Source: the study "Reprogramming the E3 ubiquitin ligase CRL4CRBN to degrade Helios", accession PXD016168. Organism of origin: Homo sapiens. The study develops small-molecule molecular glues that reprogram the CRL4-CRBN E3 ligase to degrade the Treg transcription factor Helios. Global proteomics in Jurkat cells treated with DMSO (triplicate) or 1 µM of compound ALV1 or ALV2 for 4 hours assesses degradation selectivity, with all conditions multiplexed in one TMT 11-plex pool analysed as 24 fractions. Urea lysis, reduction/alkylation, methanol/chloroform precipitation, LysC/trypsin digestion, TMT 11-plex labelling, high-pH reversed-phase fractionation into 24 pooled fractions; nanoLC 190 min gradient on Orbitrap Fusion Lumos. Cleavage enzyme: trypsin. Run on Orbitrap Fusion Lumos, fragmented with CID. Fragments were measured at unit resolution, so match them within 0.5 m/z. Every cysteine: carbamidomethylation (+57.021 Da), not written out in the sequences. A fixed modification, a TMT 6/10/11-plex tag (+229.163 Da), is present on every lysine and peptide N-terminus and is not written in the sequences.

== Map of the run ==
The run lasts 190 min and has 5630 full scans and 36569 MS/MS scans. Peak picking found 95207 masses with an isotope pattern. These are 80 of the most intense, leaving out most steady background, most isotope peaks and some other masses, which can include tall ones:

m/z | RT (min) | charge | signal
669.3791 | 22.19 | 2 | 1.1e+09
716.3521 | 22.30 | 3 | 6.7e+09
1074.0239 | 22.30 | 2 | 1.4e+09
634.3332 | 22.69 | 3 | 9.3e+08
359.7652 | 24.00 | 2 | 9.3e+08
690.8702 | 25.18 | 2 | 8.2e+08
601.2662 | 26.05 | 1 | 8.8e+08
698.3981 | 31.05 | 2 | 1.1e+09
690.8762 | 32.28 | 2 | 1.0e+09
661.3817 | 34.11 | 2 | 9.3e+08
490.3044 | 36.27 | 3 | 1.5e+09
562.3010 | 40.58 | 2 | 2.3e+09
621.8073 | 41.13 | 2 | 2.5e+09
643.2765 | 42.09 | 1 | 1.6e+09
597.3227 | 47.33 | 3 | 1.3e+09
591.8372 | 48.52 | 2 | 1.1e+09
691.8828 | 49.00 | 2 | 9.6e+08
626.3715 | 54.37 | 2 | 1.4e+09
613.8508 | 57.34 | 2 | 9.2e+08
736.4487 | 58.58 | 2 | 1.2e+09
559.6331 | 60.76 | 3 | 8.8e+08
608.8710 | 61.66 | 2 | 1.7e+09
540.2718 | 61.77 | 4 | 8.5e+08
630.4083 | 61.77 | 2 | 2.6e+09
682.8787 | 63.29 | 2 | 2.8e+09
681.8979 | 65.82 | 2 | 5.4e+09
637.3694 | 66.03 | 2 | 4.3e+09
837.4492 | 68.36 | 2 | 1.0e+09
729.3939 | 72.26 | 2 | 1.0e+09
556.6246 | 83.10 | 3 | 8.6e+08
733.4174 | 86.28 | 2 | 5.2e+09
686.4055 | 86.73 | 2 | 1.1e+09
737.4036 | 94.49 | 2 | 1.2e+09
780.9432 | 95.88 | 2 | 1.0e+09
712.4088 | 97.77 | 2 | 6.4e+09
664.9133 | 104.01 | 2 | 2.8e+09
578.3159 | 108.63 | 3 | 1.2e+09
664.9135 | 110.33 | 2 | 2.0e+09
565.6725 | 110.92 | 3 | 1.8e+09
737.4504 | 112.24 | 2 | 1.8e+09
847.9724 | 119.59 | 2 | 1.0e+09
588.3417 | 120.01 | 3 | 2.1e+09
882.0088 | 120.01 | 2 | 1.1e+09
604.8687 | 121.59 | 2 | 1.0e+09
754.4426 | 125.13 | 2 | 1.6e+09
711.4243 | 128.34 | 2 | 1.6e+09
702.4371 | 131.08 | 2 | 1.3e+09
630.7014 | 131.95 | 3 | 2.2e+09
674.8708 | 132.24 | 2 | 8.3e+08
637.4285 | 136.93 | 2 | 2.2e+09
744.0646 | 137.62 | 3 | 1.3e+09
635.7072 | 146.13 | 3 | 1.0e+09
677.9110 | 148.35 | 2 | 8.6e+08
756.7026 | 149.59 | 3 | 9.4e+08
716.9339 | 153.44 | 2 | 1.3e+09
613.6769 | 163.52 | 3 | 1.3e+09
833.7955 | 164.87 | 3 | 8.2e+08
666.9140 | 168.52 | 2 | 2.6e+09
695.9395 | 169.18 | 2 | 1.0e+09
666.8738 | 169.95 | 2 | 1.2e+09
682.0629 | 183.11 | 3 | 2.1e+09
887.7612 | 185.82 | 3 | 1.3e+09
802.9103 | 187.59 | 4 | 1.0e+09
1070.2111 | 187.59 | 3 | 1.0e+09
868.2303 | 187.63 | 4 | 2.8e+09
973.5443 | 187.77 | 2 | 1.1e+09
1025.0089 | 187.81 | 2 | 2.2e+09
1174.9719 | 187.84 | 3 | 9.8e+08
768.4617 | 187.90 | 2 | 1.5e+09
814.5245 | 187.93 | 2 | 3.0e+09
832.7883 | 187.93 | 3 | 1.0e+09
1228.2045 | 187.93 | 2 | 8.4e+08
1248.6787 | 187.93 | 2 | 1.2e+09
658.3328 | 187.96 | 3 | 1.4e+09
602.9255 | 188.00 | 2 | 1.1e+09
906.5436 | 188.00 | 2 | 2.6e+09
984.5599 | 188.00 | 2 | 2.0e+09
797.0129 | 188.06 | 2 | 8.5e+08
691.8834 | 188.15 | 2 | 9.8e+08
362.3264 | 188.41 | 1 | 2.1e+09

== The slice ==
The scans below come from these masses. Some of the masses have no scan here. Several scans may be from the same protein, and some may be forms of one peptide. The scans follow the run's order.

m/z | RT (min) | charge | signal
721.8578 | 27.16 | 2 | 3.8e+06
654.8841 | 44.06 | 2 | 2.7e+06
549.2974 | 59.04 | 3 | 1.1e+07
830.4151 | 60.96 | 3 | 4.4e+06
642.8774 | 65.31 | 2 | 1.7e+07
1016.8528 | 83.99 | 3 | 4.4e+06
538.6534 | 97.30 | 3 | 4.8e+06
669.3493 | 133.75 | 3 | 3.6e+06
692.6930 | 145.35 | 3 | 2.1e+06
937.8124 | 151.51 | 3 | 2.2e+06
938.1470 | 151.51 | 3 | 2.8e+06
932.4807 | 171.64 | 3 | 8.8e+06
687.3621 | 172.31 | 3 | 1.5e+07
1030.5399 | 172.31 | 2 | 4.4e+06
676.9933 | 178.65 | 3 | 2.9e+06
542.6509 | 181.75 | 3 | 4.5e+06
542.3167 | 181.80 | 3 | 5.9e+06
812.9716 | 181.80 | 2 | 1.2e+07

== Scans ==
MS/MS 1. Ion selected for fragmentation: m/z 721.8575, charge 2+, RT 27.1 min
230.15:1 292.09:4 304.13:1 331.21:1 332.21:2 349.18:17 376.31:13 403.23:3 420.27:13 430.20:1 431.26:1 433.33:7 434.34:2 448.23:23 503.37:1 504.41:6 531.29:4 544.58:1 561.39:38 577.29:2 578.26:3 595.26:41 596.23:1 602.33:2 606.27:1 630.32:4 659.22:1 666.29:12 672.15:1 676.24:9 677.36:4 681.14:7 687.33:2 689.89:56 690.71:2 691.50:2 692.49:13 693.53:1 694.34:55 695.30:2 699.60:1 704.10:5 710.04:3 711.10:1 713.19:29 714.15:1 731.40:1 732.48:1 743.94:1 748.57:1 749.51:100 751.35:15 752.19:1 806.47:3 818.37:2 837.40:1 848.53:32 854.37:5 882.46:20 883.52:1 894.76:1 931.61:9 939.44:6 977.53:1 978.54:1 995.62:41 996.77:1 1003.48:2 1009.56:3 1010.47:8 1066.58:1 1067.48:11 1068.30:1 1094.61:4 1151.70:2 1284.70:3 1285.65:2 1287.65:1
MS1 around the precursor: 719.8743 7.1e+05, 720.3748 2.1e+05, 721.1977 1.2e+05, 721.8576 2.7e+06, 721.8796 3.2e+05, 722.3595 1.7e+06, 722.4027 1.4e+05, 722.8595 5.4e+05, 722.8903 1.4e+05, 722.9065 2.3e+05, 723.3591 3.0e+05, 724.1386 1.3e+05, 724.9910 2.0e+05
Assignment: not identified

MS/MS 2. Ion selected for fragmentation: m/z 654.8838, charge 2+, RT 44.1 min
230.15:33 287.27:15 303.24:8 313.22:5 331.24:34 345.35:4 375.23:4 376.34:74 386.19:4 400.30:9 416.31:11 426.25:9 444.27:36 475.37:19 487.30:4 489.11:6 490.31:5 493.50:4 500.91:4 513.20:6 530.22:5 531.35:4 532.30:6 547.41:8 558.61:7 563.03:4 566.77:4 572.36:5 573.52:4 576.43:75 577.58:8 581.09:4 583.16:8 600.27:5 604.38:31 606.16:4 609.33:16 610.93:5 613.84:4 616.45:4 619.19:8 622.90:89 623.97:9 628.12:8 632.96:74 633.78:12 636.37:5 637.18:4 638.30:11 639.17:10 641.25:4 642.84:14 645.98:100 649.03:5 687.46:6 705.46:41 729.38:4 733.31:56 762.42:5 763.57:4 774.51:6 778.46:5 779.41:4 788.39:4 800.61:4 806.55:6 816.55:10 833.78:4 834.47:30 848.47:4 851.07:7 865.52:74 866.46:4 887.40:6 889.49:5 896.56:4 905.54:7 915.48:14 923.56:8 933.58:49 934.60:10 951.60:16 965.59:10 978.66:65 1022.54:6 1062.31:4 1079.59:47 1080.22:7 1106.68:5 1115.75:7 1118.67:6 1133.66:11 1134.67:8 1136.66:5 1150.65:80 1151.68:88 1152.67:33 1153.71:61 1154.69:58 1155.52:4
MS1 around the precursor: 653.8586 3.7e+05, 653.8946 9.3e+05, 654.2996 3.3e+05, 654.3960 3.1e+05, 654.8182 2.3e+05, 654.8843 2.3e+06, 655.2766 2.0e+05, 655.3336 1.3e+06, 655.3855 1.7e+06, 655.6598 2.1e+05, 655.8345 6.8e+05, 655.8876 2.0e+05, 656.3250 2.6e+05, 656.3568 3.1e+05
Assignment: TLCETVK 0.99
Interpreted peaks: 303.24 (a1); 331.24 (b1); 376.34 (y1); 416.31 (a2); 426.25 (b2-18); 444.27 (b2); 475.37 (y2); 576.43 (y3); 577.58 (y3 13C); 604.38 (b3); 645.98 (prec-18^2); 687.46 (y4-18); 705.46 (y4); 733.31 (b4); 816.55 (b5-18); 834.47 (b5); 848.47 (y5-17); 865.52 (y5); 866.46 (y5 13C); 905.54 (a6); 915.48 (b6-18); 933.58 (b6); 934.60 (b6 13C); 978.66 (y6)

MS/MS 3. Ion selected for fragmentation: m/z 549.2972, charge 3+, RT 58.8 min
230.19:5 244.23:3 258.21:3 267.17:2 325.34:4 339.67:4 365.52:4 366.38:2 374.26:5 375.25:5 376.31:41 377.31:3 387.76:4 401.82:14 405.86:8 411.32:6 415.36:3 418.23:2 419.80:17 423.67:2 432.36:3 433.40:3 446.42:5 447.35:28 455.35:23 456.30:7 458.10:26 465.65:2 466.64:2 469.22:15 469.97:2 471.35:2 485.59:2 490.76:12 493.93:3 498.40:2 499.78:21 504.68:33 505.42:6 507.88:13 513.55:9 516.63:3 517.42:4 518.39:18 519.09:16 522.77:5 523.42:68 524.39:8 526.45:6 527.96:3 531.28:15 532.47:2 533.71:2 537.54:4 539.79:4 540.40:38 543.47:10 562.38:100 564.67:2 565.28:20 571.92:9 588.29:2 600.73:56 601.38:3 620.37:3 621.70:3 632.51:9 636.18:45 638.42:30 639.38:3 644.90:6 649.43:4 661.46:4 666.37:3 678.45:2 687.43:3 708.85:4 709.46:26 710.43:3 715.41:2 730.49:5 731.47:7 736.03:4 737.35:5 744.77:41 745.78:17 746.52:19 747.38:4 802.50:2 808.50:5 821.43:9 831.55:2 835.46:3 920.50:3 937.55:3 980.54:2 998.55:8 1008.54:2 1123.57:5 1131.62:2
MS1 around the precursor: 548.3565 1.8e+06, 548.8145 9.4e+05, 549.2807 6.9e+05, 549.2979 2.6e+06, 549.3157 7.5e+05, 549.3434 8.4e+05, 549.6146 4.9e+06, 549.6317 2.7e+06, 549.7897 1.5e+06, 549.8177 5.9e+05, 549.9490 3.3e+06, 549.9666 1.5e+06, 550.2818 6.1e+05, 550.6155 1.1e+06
Assignment: REYCVADFK 0.99
Interpreted peaks: 376.31 (y1); 377.31 (y1 13C); 419.80 (b4^2); 469.22 (b5^2); 504.68 (b6^2); 523.42 (y2); 524.39 (y2 13C); 543.47 (prec-18^3); 562.38 (b7^2); 620.37 (y3-18); 636.18 (b8^2); 638.42 (y3); 639.38 (y3 13C); 678.45 (b3); 709.46 (y4); 710.43 (y4 13C); 808.50 (y5); 821.43 (b4-17); 937.55 (b5); 1008.54 (b6); 1123.57 (b7); 1131.62 (y7)

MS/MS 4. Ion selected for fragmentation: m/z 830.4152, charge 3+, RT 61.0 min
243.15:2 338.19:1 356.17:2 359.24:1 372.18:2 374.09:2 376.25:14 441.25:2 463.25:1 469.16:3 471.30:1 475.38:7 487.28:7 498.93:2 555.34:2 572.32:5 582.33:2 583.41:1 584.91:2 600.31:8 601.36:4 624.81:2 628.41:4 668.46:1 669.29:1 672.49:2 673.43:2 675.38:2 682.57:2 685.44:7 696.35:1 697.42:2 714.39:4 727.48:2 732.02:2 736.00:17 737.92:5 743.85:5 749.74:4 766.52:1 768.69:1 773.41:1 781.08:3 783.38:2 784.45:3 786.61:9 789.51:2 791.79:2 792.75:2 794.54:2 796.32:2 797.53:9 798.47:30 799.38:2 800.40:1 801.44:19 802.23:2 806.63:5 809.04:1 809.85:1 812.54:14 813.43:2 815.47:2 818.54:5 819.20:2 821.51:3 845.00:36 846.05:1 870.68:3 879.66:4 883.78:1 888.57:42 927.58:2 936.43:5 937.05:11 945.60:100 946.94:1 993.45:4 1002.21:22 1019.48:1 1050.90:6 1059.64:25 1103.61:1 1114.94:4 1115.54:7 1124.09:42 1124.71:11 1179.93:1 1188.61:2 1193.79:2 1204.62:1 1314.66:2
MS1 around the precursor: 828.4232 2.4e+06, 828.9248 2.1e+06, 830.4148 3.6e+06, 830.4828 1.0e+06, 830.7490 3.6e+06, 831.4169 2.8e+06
Assignment: no confident match

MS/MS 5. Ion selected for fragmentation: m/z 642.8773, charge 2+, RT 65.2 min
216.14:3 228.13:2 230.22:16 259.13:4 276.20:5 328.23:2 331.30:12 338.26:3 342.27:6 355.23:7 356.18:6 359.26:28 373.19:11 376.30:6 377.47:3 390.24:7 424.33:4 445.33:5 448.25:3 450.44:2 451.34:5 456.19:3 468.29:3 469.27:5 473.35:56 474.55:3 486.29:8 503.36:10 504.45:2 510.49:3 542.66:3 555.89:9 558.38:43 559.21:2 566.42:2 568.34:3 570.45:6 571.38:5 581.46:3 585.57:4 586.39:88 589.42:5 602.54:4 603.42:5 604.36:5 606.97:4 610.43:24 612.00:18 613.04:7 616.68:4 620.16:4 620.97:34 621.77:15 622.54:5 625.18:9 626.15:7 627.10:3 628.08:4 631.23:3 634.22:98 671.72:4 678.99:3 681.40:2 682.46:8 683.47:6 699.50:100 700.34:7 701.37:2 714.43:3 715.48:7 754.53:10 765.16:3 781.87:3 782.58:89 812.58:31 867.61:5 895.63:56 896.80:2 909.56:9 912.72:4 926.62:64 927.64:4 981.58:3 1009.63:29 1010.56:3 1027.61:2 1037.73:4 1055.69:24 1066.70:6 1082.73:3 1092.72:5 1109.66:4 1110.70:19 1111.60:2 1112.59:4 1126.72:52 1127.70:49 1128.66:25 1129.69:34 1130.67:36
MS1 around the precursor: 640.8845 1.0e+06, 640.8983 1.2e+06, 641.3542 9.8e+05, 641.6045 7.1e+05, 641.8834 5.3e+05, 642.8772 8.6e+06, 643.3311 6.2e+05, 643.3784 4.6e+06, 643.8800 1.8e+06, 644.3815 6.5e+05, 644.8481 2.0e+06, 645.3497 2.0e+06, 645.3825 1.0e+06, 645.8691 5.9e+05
Assignment: ENLPVLNTR 0.99
Interpreted peaks: 276.20 (y2); 331.30 (a1); 359.26 (b1); 373.19 (y3-17); 390.24 (y3); 445.33 (a2); 473.35 (b2); 474.55 (b2 13C); 486.29 (y4-17); 503.36 (y4); 504.45 (y4 13C); 558.38 (a3); 568.34 (b3-18); 586.39 (b3); 634.22 (prec-18^2); 682.46 (y6-17); 683.47 (b4); 699.50 (y6); 700.34 (y6 13C); 754.53 (a5); 782.58 (b5); 812.58 (y7); 895.63 (b6); 896.80 (b6 13C); 909.56 (y8-17); 926.62 (y8); 927.64 (y8 13C); 1009.63 (b7); 1010.56 (b7 13C); 1082.73 (a8); 1092.72 (b8-18); 1110.70 (b8); 1111.60 (b8 13C)

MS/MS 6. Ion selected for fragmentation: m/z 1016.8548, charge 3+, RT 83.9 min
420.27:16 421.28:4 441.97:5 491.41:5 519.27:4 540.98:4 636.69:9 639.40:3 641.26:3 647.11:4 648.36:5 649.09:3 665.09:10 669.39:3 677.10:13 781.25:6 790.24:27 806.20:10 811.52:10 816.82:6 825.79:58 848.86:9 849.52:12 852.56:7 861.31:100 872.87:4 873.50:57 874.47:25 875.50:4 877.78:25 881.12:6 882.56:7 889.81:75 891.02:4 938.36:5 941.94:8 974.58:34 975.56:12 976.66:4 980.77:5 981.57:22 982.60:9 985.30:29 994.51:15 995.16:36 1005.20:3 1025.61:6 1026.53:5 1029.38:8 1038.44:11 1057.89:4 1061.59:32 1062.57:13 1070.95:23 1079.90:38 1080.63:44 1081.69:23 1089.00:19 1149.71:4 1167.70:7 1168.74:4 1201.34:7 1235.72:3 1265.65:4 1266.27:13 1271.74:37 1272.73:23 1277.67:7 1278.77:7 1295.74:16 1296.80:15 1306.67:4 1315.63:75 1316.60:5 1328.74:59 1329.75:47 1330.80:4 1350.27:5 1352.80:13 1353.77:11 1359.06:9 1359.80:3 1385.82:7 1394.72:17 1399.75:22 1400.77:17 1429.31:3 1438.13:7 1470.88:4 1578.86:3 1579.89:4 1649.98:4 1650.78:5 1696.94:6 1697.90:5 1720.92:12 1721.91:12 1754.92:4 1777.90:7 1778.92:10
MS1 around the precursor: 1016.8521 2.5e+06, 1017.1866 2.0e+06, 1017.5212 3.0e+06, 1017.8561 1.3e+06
Assignment: HTVEDAVVSQGPEAAGPLSTPQEVSASR 0.99
Interpreted peaks: 420.27 (y4); 421.28 (y4 13C); 441.97 (b6^2); 491.41 (b7^2); 519.27 (y5); 540.98 (b8^2); 648.36 (y6); 665.09 (y13^2); 677.10 (b11^2); 790.24 (b13^2); 811.52 (b5); 825.79 (b14^2); 848.86 (y17^2); 861.31 (b15^2); 873.50 (y8); 874.47 (y8 13C); 877.78 (y18^2); 882.56 (b6); 889.81 (b16^2); 941.94 (y19^2); 974.58 (y9); 975.56 (y9 13C); 981.57 (b7); 982.60 (b7 13C); 985.30 (y20^2); 994.51 (b18^2); 1025.61 (y21-18^2); 1038.44 (b19^2); 1061.59 (y10); 1062.57 (y10 13C); 1079.90 (b20-18^2); 1080.63 (b8); 1081.69 (b8 13C); 1089.00 (b20^2); 1149.71 (b9-18); 1167.70 (b9); 1168.74 (b9 13C); 1201.34 (b22^2); 1265.65 (b23^2); 1271.74 (y12); 1272.73 (y12 13C); 1277.67 (b10-18); 1295.74 (b10); 1296.80 (b10 13C); 1315.63 (b24^2); 1328.74 (y13); 1329.75 (y13 13C); 1352.80 (b11); 1353.77 (b11 13C); 1359.06 (b25^2); 1399.75 (y14); 1400.77 (y14 13C); 1470.88 (y15); 1578.86 (b13); 1649.98 (b14); 1696.94 (y17); 1697.90 (y17 13C); 1720.92 (b15); 1721.91 (b15 13C); 1777.90 (b16)

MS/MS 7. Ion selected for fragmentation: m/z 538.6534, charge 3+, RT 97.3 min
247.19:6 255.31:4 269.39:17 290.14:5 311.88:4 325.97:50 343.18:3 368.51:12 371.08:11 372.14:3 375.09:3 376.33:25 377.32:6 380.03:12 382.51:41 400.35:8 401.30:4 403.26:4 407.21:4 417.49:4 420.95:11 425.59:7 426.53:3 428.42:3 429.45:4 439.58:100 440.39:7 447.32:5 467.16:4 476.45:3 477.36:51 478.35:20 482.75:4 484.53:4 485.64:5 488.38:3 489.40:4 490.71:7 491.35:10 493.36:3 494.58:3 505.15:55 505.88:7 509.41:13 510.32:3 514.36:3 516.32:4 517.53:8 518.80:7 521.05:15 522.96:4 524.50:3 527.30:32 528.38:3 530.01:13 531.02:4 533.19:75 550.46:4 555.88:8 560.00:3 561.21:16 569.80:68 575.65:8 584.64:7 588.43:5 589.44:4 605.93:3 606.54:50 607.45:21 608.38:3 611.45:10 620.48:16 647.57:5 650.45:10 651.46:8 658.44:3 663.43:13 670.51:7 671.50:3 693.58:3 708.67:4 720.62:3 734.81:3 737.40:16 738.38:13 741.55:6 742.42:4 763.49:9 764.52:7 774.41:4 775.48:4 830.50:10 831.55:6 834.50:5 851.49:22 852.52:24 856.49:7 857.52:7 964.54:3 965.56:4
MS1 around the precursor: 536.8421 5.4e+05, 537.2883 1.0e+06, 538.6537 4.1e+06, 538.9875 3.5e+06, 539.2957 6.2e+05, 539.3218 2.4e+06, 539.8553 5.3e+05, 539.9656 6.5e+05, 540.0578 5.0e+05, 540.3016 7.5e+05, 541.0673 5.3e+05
Assignment: GLHLLNMETK 0.99
Interpreted peaks: 269.39 (b3^2); 325.97 (b4^2); 376.33 (y1); 377.32 (y1 13C); 382.51 (b5^2); 400.35 (b2); 439.58 (b6^2); 477.36 (y2); 478.35 (y2 13C); 505.15 (b7^2); 509.41 (a3); 569.80 (b8^2); 588.43 (y3-18); 606.54 (y3); 607.45 (y3 13C); 650.45 (b4); 737.40 (y4); 763.49 (b5); 851.49 (y5); 964.54 (y6)

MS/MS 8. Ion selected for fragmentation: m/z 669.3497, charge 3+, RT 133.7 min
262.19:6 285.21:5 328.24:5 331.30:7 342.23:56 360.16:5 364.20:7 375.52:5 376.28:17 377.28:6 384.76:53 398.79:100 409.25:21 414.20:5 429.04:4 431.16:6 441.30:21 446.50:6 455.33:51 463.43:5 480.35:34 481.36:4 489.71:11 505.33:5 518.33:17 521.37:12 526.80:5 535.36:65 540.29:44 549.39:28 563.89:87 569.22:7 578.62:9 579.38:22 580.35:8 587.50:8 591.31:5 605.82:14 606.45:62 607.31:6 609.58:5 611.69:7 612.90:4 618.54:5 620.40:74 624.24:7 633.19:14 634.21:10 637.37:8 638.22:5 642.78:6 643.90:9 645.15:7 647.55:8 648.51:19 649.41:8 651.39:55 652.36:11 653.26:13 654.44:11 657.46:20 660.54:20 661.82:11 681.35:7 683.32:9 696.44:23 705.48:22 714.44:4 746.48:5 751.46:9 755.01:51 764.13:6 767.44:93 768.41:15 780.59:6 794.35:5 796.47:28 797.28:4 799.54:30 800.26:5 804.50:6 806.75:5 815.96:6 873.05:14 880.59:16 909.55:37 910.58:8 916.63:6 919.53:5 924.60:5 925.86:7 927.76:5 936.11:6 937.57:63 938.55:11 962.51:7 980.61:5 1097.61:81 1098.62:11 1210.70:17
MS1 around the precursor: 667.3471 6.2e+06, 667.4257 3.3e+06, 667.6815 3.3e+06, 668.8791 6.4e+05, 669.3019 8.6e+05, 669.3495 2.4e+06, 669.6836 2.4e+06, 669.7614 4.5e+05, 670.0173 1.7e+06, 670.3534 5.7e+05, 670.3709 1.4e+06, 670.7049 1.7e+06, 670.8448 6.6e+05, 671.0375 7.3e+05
Assignment: SHDNIICGITSVAFSR 0.99
Interpreted peaks: 262.19 (y2); 285.21 (b3^2); 342.23 (b4^2); 398.79 (b5^2); 409.25 (y3); 455.33 (b6^2); 480.35 (y4); 481.36 (y4 13C); 535.36 (b7^2); 549.39 (y10^2); 563.89 (b8^2); 579.38 (y5); 580.35 (y5 13C); 605.82 (y11^2); 620.40 (b9^2); 683.32 (b4); 705.48 (b11-18^2); 714.44 (b11^2); 755.01 (b12-18^2); 764.13 (b12^2); 767.44 (y7); 768.41 (y7 13C); 796.47 (b5); 797.28 (b5 13C); 799.54 (b13^2); 873.05 (b14^2); 880.59 (y8); 909.55 (b6); 910.58 (b6 13C); 916.63 (b15^2); 919.53 (y9-18); 937.57 (y9); 938.55 (y9 13C); 1097.61 (y10); 1098.62 (y10 13C); 1210.70 (y11)

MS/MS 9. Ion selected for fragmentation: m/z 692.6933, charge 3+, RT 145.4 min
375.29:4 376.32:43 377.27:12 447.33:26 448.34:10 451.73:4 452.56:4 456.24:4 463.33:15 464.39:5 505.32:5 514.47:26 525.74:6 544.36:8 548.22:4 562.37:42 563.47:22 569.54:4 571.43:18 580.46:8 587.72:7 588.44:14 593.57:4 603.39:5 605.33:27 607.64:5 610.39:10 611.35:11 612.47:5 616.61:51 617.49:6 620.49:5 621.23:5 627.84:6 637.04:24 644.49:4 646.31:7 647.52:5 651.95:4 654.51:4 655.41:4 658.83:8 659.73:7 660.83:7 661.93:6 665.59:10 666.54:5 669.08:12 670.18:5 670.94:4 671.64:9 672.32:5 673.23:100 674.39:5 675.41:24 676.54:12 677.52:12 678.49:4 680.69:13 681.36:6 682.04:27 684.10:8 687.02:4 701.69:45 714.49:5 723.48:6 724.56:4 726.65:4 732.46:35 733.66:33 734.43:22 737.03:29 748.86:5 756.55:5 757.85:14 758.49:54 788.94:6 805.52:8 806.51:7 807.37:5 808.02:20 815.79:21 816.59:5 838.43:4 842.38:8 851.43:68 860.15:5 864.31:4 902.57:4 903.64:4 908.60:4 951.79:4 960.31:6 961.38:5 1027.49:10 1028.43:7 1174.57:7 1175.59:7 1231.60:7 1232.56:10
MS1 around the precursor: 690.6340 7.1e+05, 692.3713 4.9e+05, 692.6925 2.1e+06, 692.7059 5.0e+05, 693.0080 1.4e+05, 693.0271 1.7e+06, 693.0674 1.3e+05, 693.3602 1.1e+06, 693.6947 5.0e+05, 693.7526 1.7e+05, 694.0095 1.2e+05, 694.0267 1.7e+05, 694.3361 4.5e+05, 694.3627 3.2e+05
Assignment: CVM(ox)NNYFGIGLDAK 0.99
Interpreted peaks: 376.32 (y1); 377.27 (y1 13C); 447.33 (y2); 448.34 (y2 13C); 514.47 (b6^2); 544.36 (y3-18); 562.37 (y3); 616.61 (b8^2); 673.23 (b9^2); 675.41 (y4); 676.54 (y4 13C); 701.69 (b10^2); 714.49 (y5-18); 732.46 (y5); 757.85 (b11^2); 815.79 (b12^2); 864.31 (b5); 902.57 (y7); 1027.49 (b6); 1028.43 (b6 13C); 1174.57 (b7); 1231.60 (b8)

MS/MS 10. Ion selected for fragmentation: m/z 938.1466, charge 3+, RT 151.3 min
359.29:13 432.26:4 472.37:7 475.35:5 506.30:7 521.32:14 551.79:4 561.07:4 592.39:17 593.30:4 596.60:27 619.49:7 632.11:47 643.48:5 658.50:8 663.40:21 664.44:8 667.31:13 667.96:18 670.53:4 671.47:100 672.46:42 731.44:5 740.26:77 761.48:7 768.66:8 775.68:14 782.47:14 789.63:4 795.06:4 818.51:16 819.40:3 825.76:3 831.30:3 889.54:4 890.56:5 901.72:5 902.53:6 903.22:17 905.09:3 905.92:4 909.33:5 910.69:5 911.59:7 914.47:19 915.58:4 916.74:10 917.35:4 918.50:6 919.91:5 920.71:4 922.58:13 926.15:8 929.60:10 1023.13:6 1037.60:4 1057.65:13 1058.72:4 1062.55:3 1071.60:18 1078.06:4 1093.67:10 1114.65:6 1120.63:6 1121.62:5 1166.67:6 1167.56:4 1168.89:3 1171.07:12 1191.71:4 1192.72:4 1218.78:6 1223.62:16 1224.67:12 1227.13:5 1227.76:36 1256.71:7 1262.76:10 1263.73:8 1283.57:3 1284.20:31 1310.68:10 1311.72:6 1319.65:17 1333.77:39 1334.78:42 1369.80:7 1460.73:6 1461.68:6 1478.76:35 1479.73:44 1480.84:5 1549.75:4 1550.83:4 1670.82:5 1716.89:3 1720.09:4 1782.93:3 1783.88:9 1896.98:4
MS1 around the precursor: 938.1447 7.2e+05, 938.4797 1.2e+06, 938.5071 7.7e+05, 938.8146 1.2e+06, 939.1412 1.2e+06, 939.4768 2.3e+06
Assignment: SGTPVPPPSAAAAPASGEM(ox)TMDALLAR picked at isotope +1 0.95
Interpreted peaks: 359.29 (y3); 472.37 (y4); 475.35 (b3); 596.60 (b11^2); 632.11 (b12^2); 643.48 (a5); 667.31 (b13^2); 671.47 (b5); 672.46 (b5 13C); 740.26 (y14^2); 775.68 (y15^2); 795.06 (b16^2); 890.56 (y8); 1037.60 (y9); 1166.67 (y10); 1167.56 (y10 13C); 1191.71 (b11); 1223.62 (y11); 1224.67 (y11 13C); 1227.13 (b24^2); 1262.76 (b12); 1263.73 (b12 13C); 1310.68 (y12); 1311.72 (y12 13C); 1319.65 (b26^2); 1333.77 (b13); 1460.73 (y14-18); 1478.76 (y14); 1549.75 (y15); 1550.83 (y15 13C)

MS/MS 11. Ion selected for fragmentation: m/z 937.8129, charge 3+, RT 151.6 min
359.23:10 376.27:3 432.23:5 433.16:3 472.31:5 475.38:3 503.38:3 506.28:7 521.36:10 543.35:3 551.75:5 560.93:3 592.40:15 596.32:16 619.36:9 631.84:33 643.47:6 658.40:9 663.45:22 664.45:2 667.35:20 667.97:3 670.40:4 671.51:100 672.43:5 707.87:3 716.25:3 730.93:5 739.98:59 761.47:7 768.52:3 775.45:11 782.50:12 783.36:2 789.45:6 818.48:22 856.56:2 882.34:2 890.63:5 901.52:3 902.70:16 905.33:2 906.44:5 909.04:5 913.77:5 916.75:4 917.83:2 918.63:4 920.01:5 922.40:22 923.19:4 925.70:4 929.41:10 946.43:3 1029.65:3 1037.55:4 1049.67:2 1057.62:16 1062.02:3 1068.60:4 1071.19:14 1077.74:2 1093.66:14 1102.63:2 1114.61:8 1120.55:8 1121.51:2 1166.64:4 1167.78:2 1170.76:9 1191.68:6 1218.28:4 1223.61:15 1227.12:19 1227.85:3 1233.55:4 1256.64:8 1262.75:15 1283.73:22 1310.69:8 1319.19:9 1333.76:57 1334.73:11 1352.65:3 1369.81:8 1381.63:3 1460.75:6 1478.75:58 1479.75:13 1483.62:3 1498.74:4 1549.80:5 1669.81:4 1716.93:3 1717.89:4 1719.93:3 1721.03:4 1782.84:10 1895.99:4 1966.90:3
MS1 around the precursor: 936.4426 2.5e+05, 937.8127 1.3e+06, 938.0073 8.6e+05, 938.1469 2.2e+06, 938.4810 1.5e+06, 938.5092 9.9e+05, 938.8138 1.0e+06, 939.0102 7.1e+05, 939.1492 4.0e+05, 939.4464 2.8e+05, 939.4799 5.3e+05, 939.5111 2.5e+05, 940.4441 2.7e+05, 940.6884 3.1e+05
Assignment: SGTPVPPPSAAAAPASGEM(ox)TMDALLAR 0.85 / SGTPVPPPSAAAAPASGEMTM(ox)DALLAR 0.10
Interpreted peaks, taking the likeliest candidate: 359.23 (y3); 472.31 (y4); 475.38 (b3); 543.35 (y5); 596.32 (b11^2); 631.84 (b12^2); 643.47 (a5); 658.40 (y6); 667.35 (b13^2); 671.51 (b5); 672.43 (b5 13C); 730.93 (y14-18^2); 739.98 (y14^2); 768.52 (b6); 775.45 (y15^2); 789.45 (y7); 890.63 (y8); 925.70 (y19^2); 1037.55 (y9); 1049.67 (b9); 1068.60 (b21-18^2); 1071.19 (y22^2); 1077.74 (b21^2); 1102.63 (b10-18); 1166.64 (y10); 1167.78 (y10 13C); 1170.76 (b23^2); 1191.68 (b11); 1223.61 (y11); 1227.12 (b24^2); 1262.75 (b12); 1283.73 (b25^2); 1310.69 (y12); 1319.19 (b26^2); 1333.76 (b13); 1334.73 (b13 13C); 1381.63 (y13); 1460.75 (y14-18); 1478.75 (y14); 1479.75 (y14 13C); 1549.80 (y15)

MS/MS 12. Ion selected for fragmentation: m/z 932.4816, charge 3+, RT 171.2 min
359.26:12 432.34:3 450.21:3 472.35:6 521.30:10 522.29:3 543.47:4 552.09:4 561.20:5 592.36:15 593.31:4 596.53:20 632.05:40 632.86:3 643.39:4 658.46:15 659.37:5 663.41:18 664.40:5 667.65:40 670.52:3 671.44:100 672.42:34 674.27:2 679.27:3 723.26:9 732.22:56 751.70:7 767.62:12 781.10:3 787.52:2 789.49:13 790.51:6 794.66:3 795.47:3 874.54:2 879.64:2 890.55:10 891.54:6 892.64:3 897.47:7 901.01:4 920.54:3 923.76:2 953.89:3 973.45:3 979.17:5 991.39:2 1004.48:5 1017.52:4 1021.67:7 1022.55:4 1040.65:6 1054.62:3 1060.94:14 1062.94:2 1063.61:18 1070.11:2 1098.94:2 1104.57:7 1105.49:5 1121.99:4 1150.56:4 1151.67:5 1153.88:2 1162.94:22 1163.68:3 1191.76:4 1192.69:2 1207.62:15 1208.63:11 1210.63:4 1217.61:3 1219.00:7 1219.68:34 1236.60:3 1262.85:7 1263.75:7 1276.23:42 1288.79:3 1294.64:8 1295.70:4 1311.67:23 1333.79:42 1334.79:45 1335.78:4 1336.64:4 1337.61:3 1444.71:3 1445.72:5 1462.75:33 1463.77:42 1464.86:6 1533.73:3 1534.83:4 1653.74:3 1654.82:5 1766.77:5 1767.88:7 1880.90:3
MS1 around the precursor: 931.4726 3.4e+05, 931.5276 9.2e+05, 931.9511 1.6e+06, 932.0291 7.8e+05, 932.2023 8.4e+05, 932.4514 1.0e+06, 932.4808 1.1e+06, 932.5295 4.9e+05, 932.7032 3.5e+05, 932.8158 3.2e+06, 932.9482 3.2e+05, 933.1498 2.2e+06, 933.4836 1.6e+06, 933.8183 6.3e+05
Relative to scan 11, the neutral mass is about 15.99 Da lighter. The peaks in common include scan 11's b13, b13^2, y3, y4, y5, y6, y7 and y8. Moved by the same mass, divided by the ion's charge: that scan's b23^2 to 1162.94, y10 to 1150.56, y11 to 1207.62, y12 to 1294.64, y14 to 1462.75.
Assignment: SGTPVPPPSAAAAPASGEMTMDALLAR 0.99
Interpreted peaks: 359.26 (y3); 472.35 (y4); 543.47 (y5); 596.53 (b11^2); 632.05 (b12^2); 658.46 (y6); 659.37 (y6 13C); 667.65 (b13^2); 671.44 (b5); 672.42 (b5 13C); 723.26 (y14-18^2 or y14-17^2); 732.22 (y14^2); 767.62 (y15^2); 789.49 (y7); 790.51 (y7 13C); 890.55 (y8); 891.54 (y8 13C); 1060.94 (b21-18^2 or b21-17^2); 1150.56 (y10); 1162.94 (b23^2); 1163.68 (a11); 1191.76 (b11); 1192.69 (b11 13C); 1207.62 (y11); 1208.63 (y11 13C); 1262.85 (b12); 1263.75 (b12 13C); 1294.64 (y12); 1295.70 (y12 13C); 1333.79 (b13); 1444.71 (y14-18); 1445.72 (y14-17); 1462.75 (y14); 1533.73 (y15)

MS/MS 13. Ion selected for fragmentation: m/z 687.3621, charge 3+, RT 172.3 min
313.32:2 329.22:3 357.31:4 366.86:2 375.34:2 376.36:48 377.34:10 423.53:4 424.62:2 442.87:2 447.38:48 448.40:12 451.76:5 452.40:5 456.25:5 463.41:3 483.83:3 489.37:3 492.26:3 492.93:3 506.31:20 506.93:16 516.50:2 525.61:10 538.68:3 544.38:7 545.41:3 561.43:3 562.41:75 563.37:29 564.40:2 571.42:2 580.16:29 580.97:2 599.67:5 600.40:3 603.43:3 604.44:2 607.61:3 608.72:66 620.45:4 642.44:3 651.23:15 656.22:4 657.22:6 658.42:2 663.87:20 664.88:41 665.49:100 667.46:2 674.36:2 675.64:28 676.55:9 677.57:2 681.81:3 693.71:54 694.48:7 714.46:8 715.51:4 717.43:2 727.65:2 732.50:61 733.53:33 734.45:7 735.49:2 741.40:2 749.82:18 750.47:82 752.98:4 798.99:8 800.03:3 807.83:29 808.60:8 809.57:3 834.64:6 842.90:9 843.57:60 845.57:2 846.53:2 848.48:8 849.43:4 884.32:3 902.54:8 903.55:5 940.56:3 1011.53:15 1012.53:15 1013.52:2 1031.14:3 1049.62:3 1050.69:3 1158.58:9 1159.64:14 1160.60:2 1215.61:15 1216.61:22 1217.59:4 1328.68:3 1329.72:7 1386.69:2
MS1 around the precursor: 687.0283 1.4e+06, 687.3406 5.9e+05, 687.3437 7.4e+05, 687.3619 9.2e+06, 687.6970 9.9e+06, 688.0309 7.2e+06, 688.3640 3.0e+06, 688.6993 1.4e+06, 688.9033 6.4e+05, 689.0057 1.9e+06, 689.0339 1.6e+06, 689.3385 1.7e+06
Compared with scan 9, the neutral mass is about 15.99 Da lighter. The peaks in common include scan 9's y1, y2, y3, y4, y5 and y7. Shifted by that mass, divided by the ion's charge: that scan's b5 to 848.48, b6 to 1011.53, b6^2 to 506.31, b7 to 1158.58, b8 to 1215.61.
Assignment: CVMNNYFGIGLDAK 0.99
Interpreted peaks: 376.36 (y1); 377.34 (y1 13C); 447.38 (y2); 448.40 (y2 13C); 489.37 (b2); 506.31 (b6^2); 525.61 (y8^2); 544.38 (y3-18); 562.41 (y3); 563.37 (y3 13C); 580.16 (b7^2); 608.72 (b8^2); 620.45 (b3); 663.87 (y10^2); 664.88 (b9^2); 675.64 (y4); 676.55 (y4 13C); 693.71 (b10^2); 714.46 (y5-18); 717.43 (b4-17); 732.50 (y5); 733.53 (y5 13C); 749.82 (b11^2); 807.83 (b12^2); 842.90 (b13^2); 845.57 (y6); 848.48 (b5); 849.43 (b5 13C); 902.54 (y7); 903.55 (y7 13C); 1011.53 (b6); 1049.62 (y8); 1158.58 (b7); 1215.61 (b8); 1328.68 (b9)

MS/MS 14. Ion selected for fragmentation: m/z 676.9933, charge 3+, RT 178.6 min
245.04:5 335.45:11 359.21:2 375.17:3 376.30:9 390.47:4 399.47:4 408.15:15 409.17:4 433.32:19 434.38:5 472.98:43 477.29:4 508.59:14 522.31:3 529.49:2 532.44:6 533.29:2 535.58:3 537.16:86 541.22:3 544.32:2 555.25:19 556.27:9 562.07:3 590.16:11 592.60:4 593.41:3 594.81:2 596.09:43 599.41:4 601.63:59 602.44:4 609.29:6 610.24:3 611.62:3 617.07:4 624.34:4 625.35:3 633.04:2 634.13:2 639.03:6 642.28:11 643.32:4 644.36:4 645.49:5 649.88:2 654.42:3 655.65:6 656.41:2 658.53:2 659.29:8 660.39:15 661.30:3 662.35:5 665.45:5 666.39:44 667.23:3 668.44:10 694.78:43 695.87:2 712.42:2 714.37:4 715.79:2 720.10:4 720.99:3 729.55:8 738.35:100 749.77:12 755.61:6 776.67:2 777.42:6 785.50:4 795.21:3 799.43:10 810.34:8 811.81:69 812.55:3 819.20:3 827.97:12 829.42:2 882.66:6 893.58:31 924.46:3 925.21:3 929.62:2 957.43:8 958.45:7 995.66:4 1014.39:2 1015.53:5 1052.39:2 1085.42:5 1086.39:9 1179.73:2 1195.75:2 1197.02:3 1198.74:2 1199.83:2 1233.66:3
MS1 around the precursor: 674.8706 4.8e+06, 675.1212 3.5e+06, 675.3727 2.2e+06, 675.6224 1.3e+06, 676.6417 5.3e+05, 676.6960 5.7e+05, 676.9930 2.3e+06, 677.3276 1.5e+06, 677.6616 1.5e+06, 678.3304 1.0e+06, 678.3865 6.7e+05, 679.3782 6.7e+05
Assignment: not identified

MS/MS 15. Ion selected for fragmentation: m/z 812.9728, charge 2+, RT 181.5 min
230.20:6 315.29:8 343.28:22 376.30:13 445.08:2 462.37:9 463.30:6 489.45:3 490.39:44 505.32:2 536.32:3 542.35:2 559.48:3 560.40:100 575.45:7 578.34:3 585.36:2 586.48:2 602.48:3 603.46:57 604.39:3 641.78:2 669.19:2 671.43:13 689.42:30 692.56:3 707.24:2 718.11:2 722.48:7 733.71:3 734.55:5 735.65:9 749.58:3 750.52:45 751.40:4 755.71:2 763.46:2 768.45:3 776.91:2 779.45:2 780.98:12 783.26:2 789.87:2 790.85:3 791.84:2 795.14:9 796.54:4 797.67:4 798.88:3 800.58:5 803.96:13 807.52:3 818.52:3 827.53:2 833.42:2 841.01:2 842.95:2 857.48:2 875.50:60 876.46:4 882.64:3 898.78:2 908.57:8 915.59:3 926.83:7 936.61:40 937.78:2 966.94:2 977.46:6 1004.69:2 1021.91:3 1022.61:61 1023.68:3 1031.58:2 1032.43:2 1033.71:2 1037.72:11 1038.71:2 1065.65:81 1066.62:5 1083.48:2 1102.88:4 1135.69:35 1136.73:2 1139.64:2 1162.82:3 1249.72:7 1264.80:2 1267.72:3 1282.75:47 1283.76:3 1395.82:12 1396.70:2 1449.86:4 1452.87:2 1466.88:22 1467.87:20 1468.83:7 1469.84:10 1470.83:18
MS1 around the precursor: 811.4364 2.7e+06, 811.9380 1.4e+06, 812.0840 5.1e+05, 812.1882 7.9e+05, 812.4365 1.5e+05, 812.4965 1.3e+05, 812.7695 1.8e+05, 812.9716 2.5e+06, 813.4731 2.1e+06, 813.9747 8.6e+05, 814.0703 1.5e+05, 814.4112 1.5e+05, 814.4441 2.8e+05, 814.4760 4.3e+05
Assignment: LFLFGEEPSK 0.99
Interpreted peaks: 315.29 (a1); 343.28 (b1); 376.30 (y1); 462.37 (a2); 490.39 (b2); 560.40 (y3); 575.45 (a3); 603.46 (b3); 604.39 (b3 13C); 671.43 (y4-18); 689.42 (y4); 722.48 (a4); 750.52 (b4); 751.40 (b4 13C); 800.58 (y5-18); 803.96 (prec-18^2); 807.52 (b5); 818.52 (y5); 875.50 (y6); 876.46 (y6 13C); 908.57 (a6); 936.61 (b6); 937.78 (b6 13C); 1004.69 (y7-18); 1022.61 (y7); 1023.68 (y7 13C); 1037.72 (a7); 1065.65 (b7); 1066.62 (b7 13C); 1135.69 (y8); 1136.73 (y8 13C); 1162.82 (b8); 1249.72 (b9); 1282.75 (y9); 1283.76 (y9 13C)

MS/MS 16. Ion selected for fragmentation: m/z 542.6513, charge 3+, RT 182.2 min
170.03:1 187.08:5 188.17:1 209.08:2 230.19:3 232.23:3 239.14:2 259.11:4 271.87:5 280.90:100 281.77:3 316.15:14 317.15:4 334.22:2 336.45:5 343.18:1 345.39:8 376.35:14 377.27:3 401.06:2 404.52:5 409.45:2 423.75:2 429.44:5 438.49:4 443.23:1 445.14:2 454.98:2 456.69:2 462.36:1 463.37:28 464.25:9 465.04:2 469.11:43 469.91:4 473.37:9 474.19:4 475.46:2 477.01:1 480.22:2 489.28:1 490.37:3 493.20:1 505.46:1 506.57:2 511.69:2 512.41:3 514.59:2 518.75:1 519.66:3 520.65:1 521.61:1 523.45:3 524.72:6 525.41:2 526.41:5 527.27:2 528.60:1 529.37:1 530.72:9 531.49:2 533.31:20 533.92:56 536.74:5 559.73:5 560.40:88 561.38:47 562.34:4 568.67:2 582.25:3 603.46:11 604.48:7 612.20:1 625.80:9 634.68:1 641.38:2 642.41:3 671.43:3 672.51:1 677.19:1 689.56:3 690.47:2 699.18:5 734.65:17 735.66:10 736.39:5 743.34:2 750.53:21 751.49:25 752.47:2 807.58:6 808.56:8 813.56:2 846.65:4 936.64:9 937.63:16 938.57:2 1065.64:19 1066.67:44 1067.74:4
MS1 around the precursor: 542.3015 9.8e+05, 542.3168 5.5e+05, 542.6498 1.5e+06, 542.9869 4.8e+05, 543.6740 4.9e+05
Assignment: LFLFGEEPSK picked at isotope +1 0.99
Interpreted peaks: 232.23 (y2^2); 280.90 (y3^2); 345.39 (y4^2); 376.35 (y1); 377.27 (y1 13C); 438.49 (y6^2); 463.37 (y2); 464.25 (y2 13C); 469.11 (b6^2); 473.37 (b2-17); 474.19 (b2-17 13C); 490.37 (b2); 533.31 (b7^2); 560.40 (y3); 603.46 (b3); 625.80 (b9^2); 671.43 (y4-18); 672.51 (y4-18 13C); 689.56 (y4); 750.53 (b4); 807.58 (b5); 936.64 (b6); 1065.64 (b7)

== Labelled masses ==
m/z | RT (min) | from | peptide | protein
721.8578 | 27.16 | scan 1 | unknown | -
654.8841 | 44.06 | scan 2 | TLCETVK | DGKH
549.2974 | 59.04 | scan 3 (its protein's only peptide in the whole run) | REYCVADFK | CDKAL1 (rests on one peptide)
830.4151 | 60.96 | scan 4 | unknown | -
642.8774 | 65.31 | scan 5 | ENLPVLNTR | DGKH
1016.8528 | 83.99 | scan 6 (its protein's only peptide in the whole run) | HTVEDAVVSQGPEAAGPLSTPQEVSASR | ANKRD27 (rests on one peptide)
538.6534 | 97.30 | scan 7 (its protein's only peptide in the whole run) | GLHLLNMETK | KRIT1 (rests on one peptide)
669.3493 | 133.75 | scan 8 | SHDNIICGITSVAFSR | GNB2
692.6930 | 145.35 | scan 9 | CVM(ox)NNYFGIGLDAK | DGKH (or a close relative)
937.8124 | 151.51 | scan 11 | SGTPVPPPSAAAAPASGEM(ox)TMDALLAR (site uncertain) | ANKLE2
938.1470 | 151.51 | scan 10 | SGTPVPPPSAAAAPASGEM(ox)TMDALLAR picked at isotope +1 | ANKLE2
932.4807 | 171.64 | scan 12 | SGTPVPPPSAAAAPASGEMTMDALLAR | ANKLE2
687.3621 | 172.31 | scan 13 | CVMNNYFGIGLDAK | DGKH (or a close relative)
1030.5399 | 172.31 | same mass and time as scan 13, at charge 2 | CVMNNYFGIGLDAK | DGKH (or a close relative)
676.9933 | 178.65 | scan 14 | unknown | -
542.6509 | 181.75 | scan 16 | LFLFGEEPSK picked at isotope +1 | ANKLE2
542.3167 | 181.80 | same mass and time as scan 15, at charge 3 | LFLFGEEPSK | ANKLE2
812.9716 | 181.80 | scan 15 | LFLFGEEPSK | ANKLE2

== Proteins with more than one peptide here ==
- Scans 2, 5, 9 and 13: 3 peptides of Diacylglycerol kinase eta (DGKH, Q86XP1). These scans cover residues 514-520, 710-718 and 769-782 of its 1220 residues. 1 of the peptides could also come from a close relative.
- Scans 10, 11, 12, 15 and 16: 2 peptides of Ankyrin repeat and LEM domain-containing protein 2 (ANKLE2, Q86XL3). These scans cover residues 45-71 and 824-833 of its 938 residues.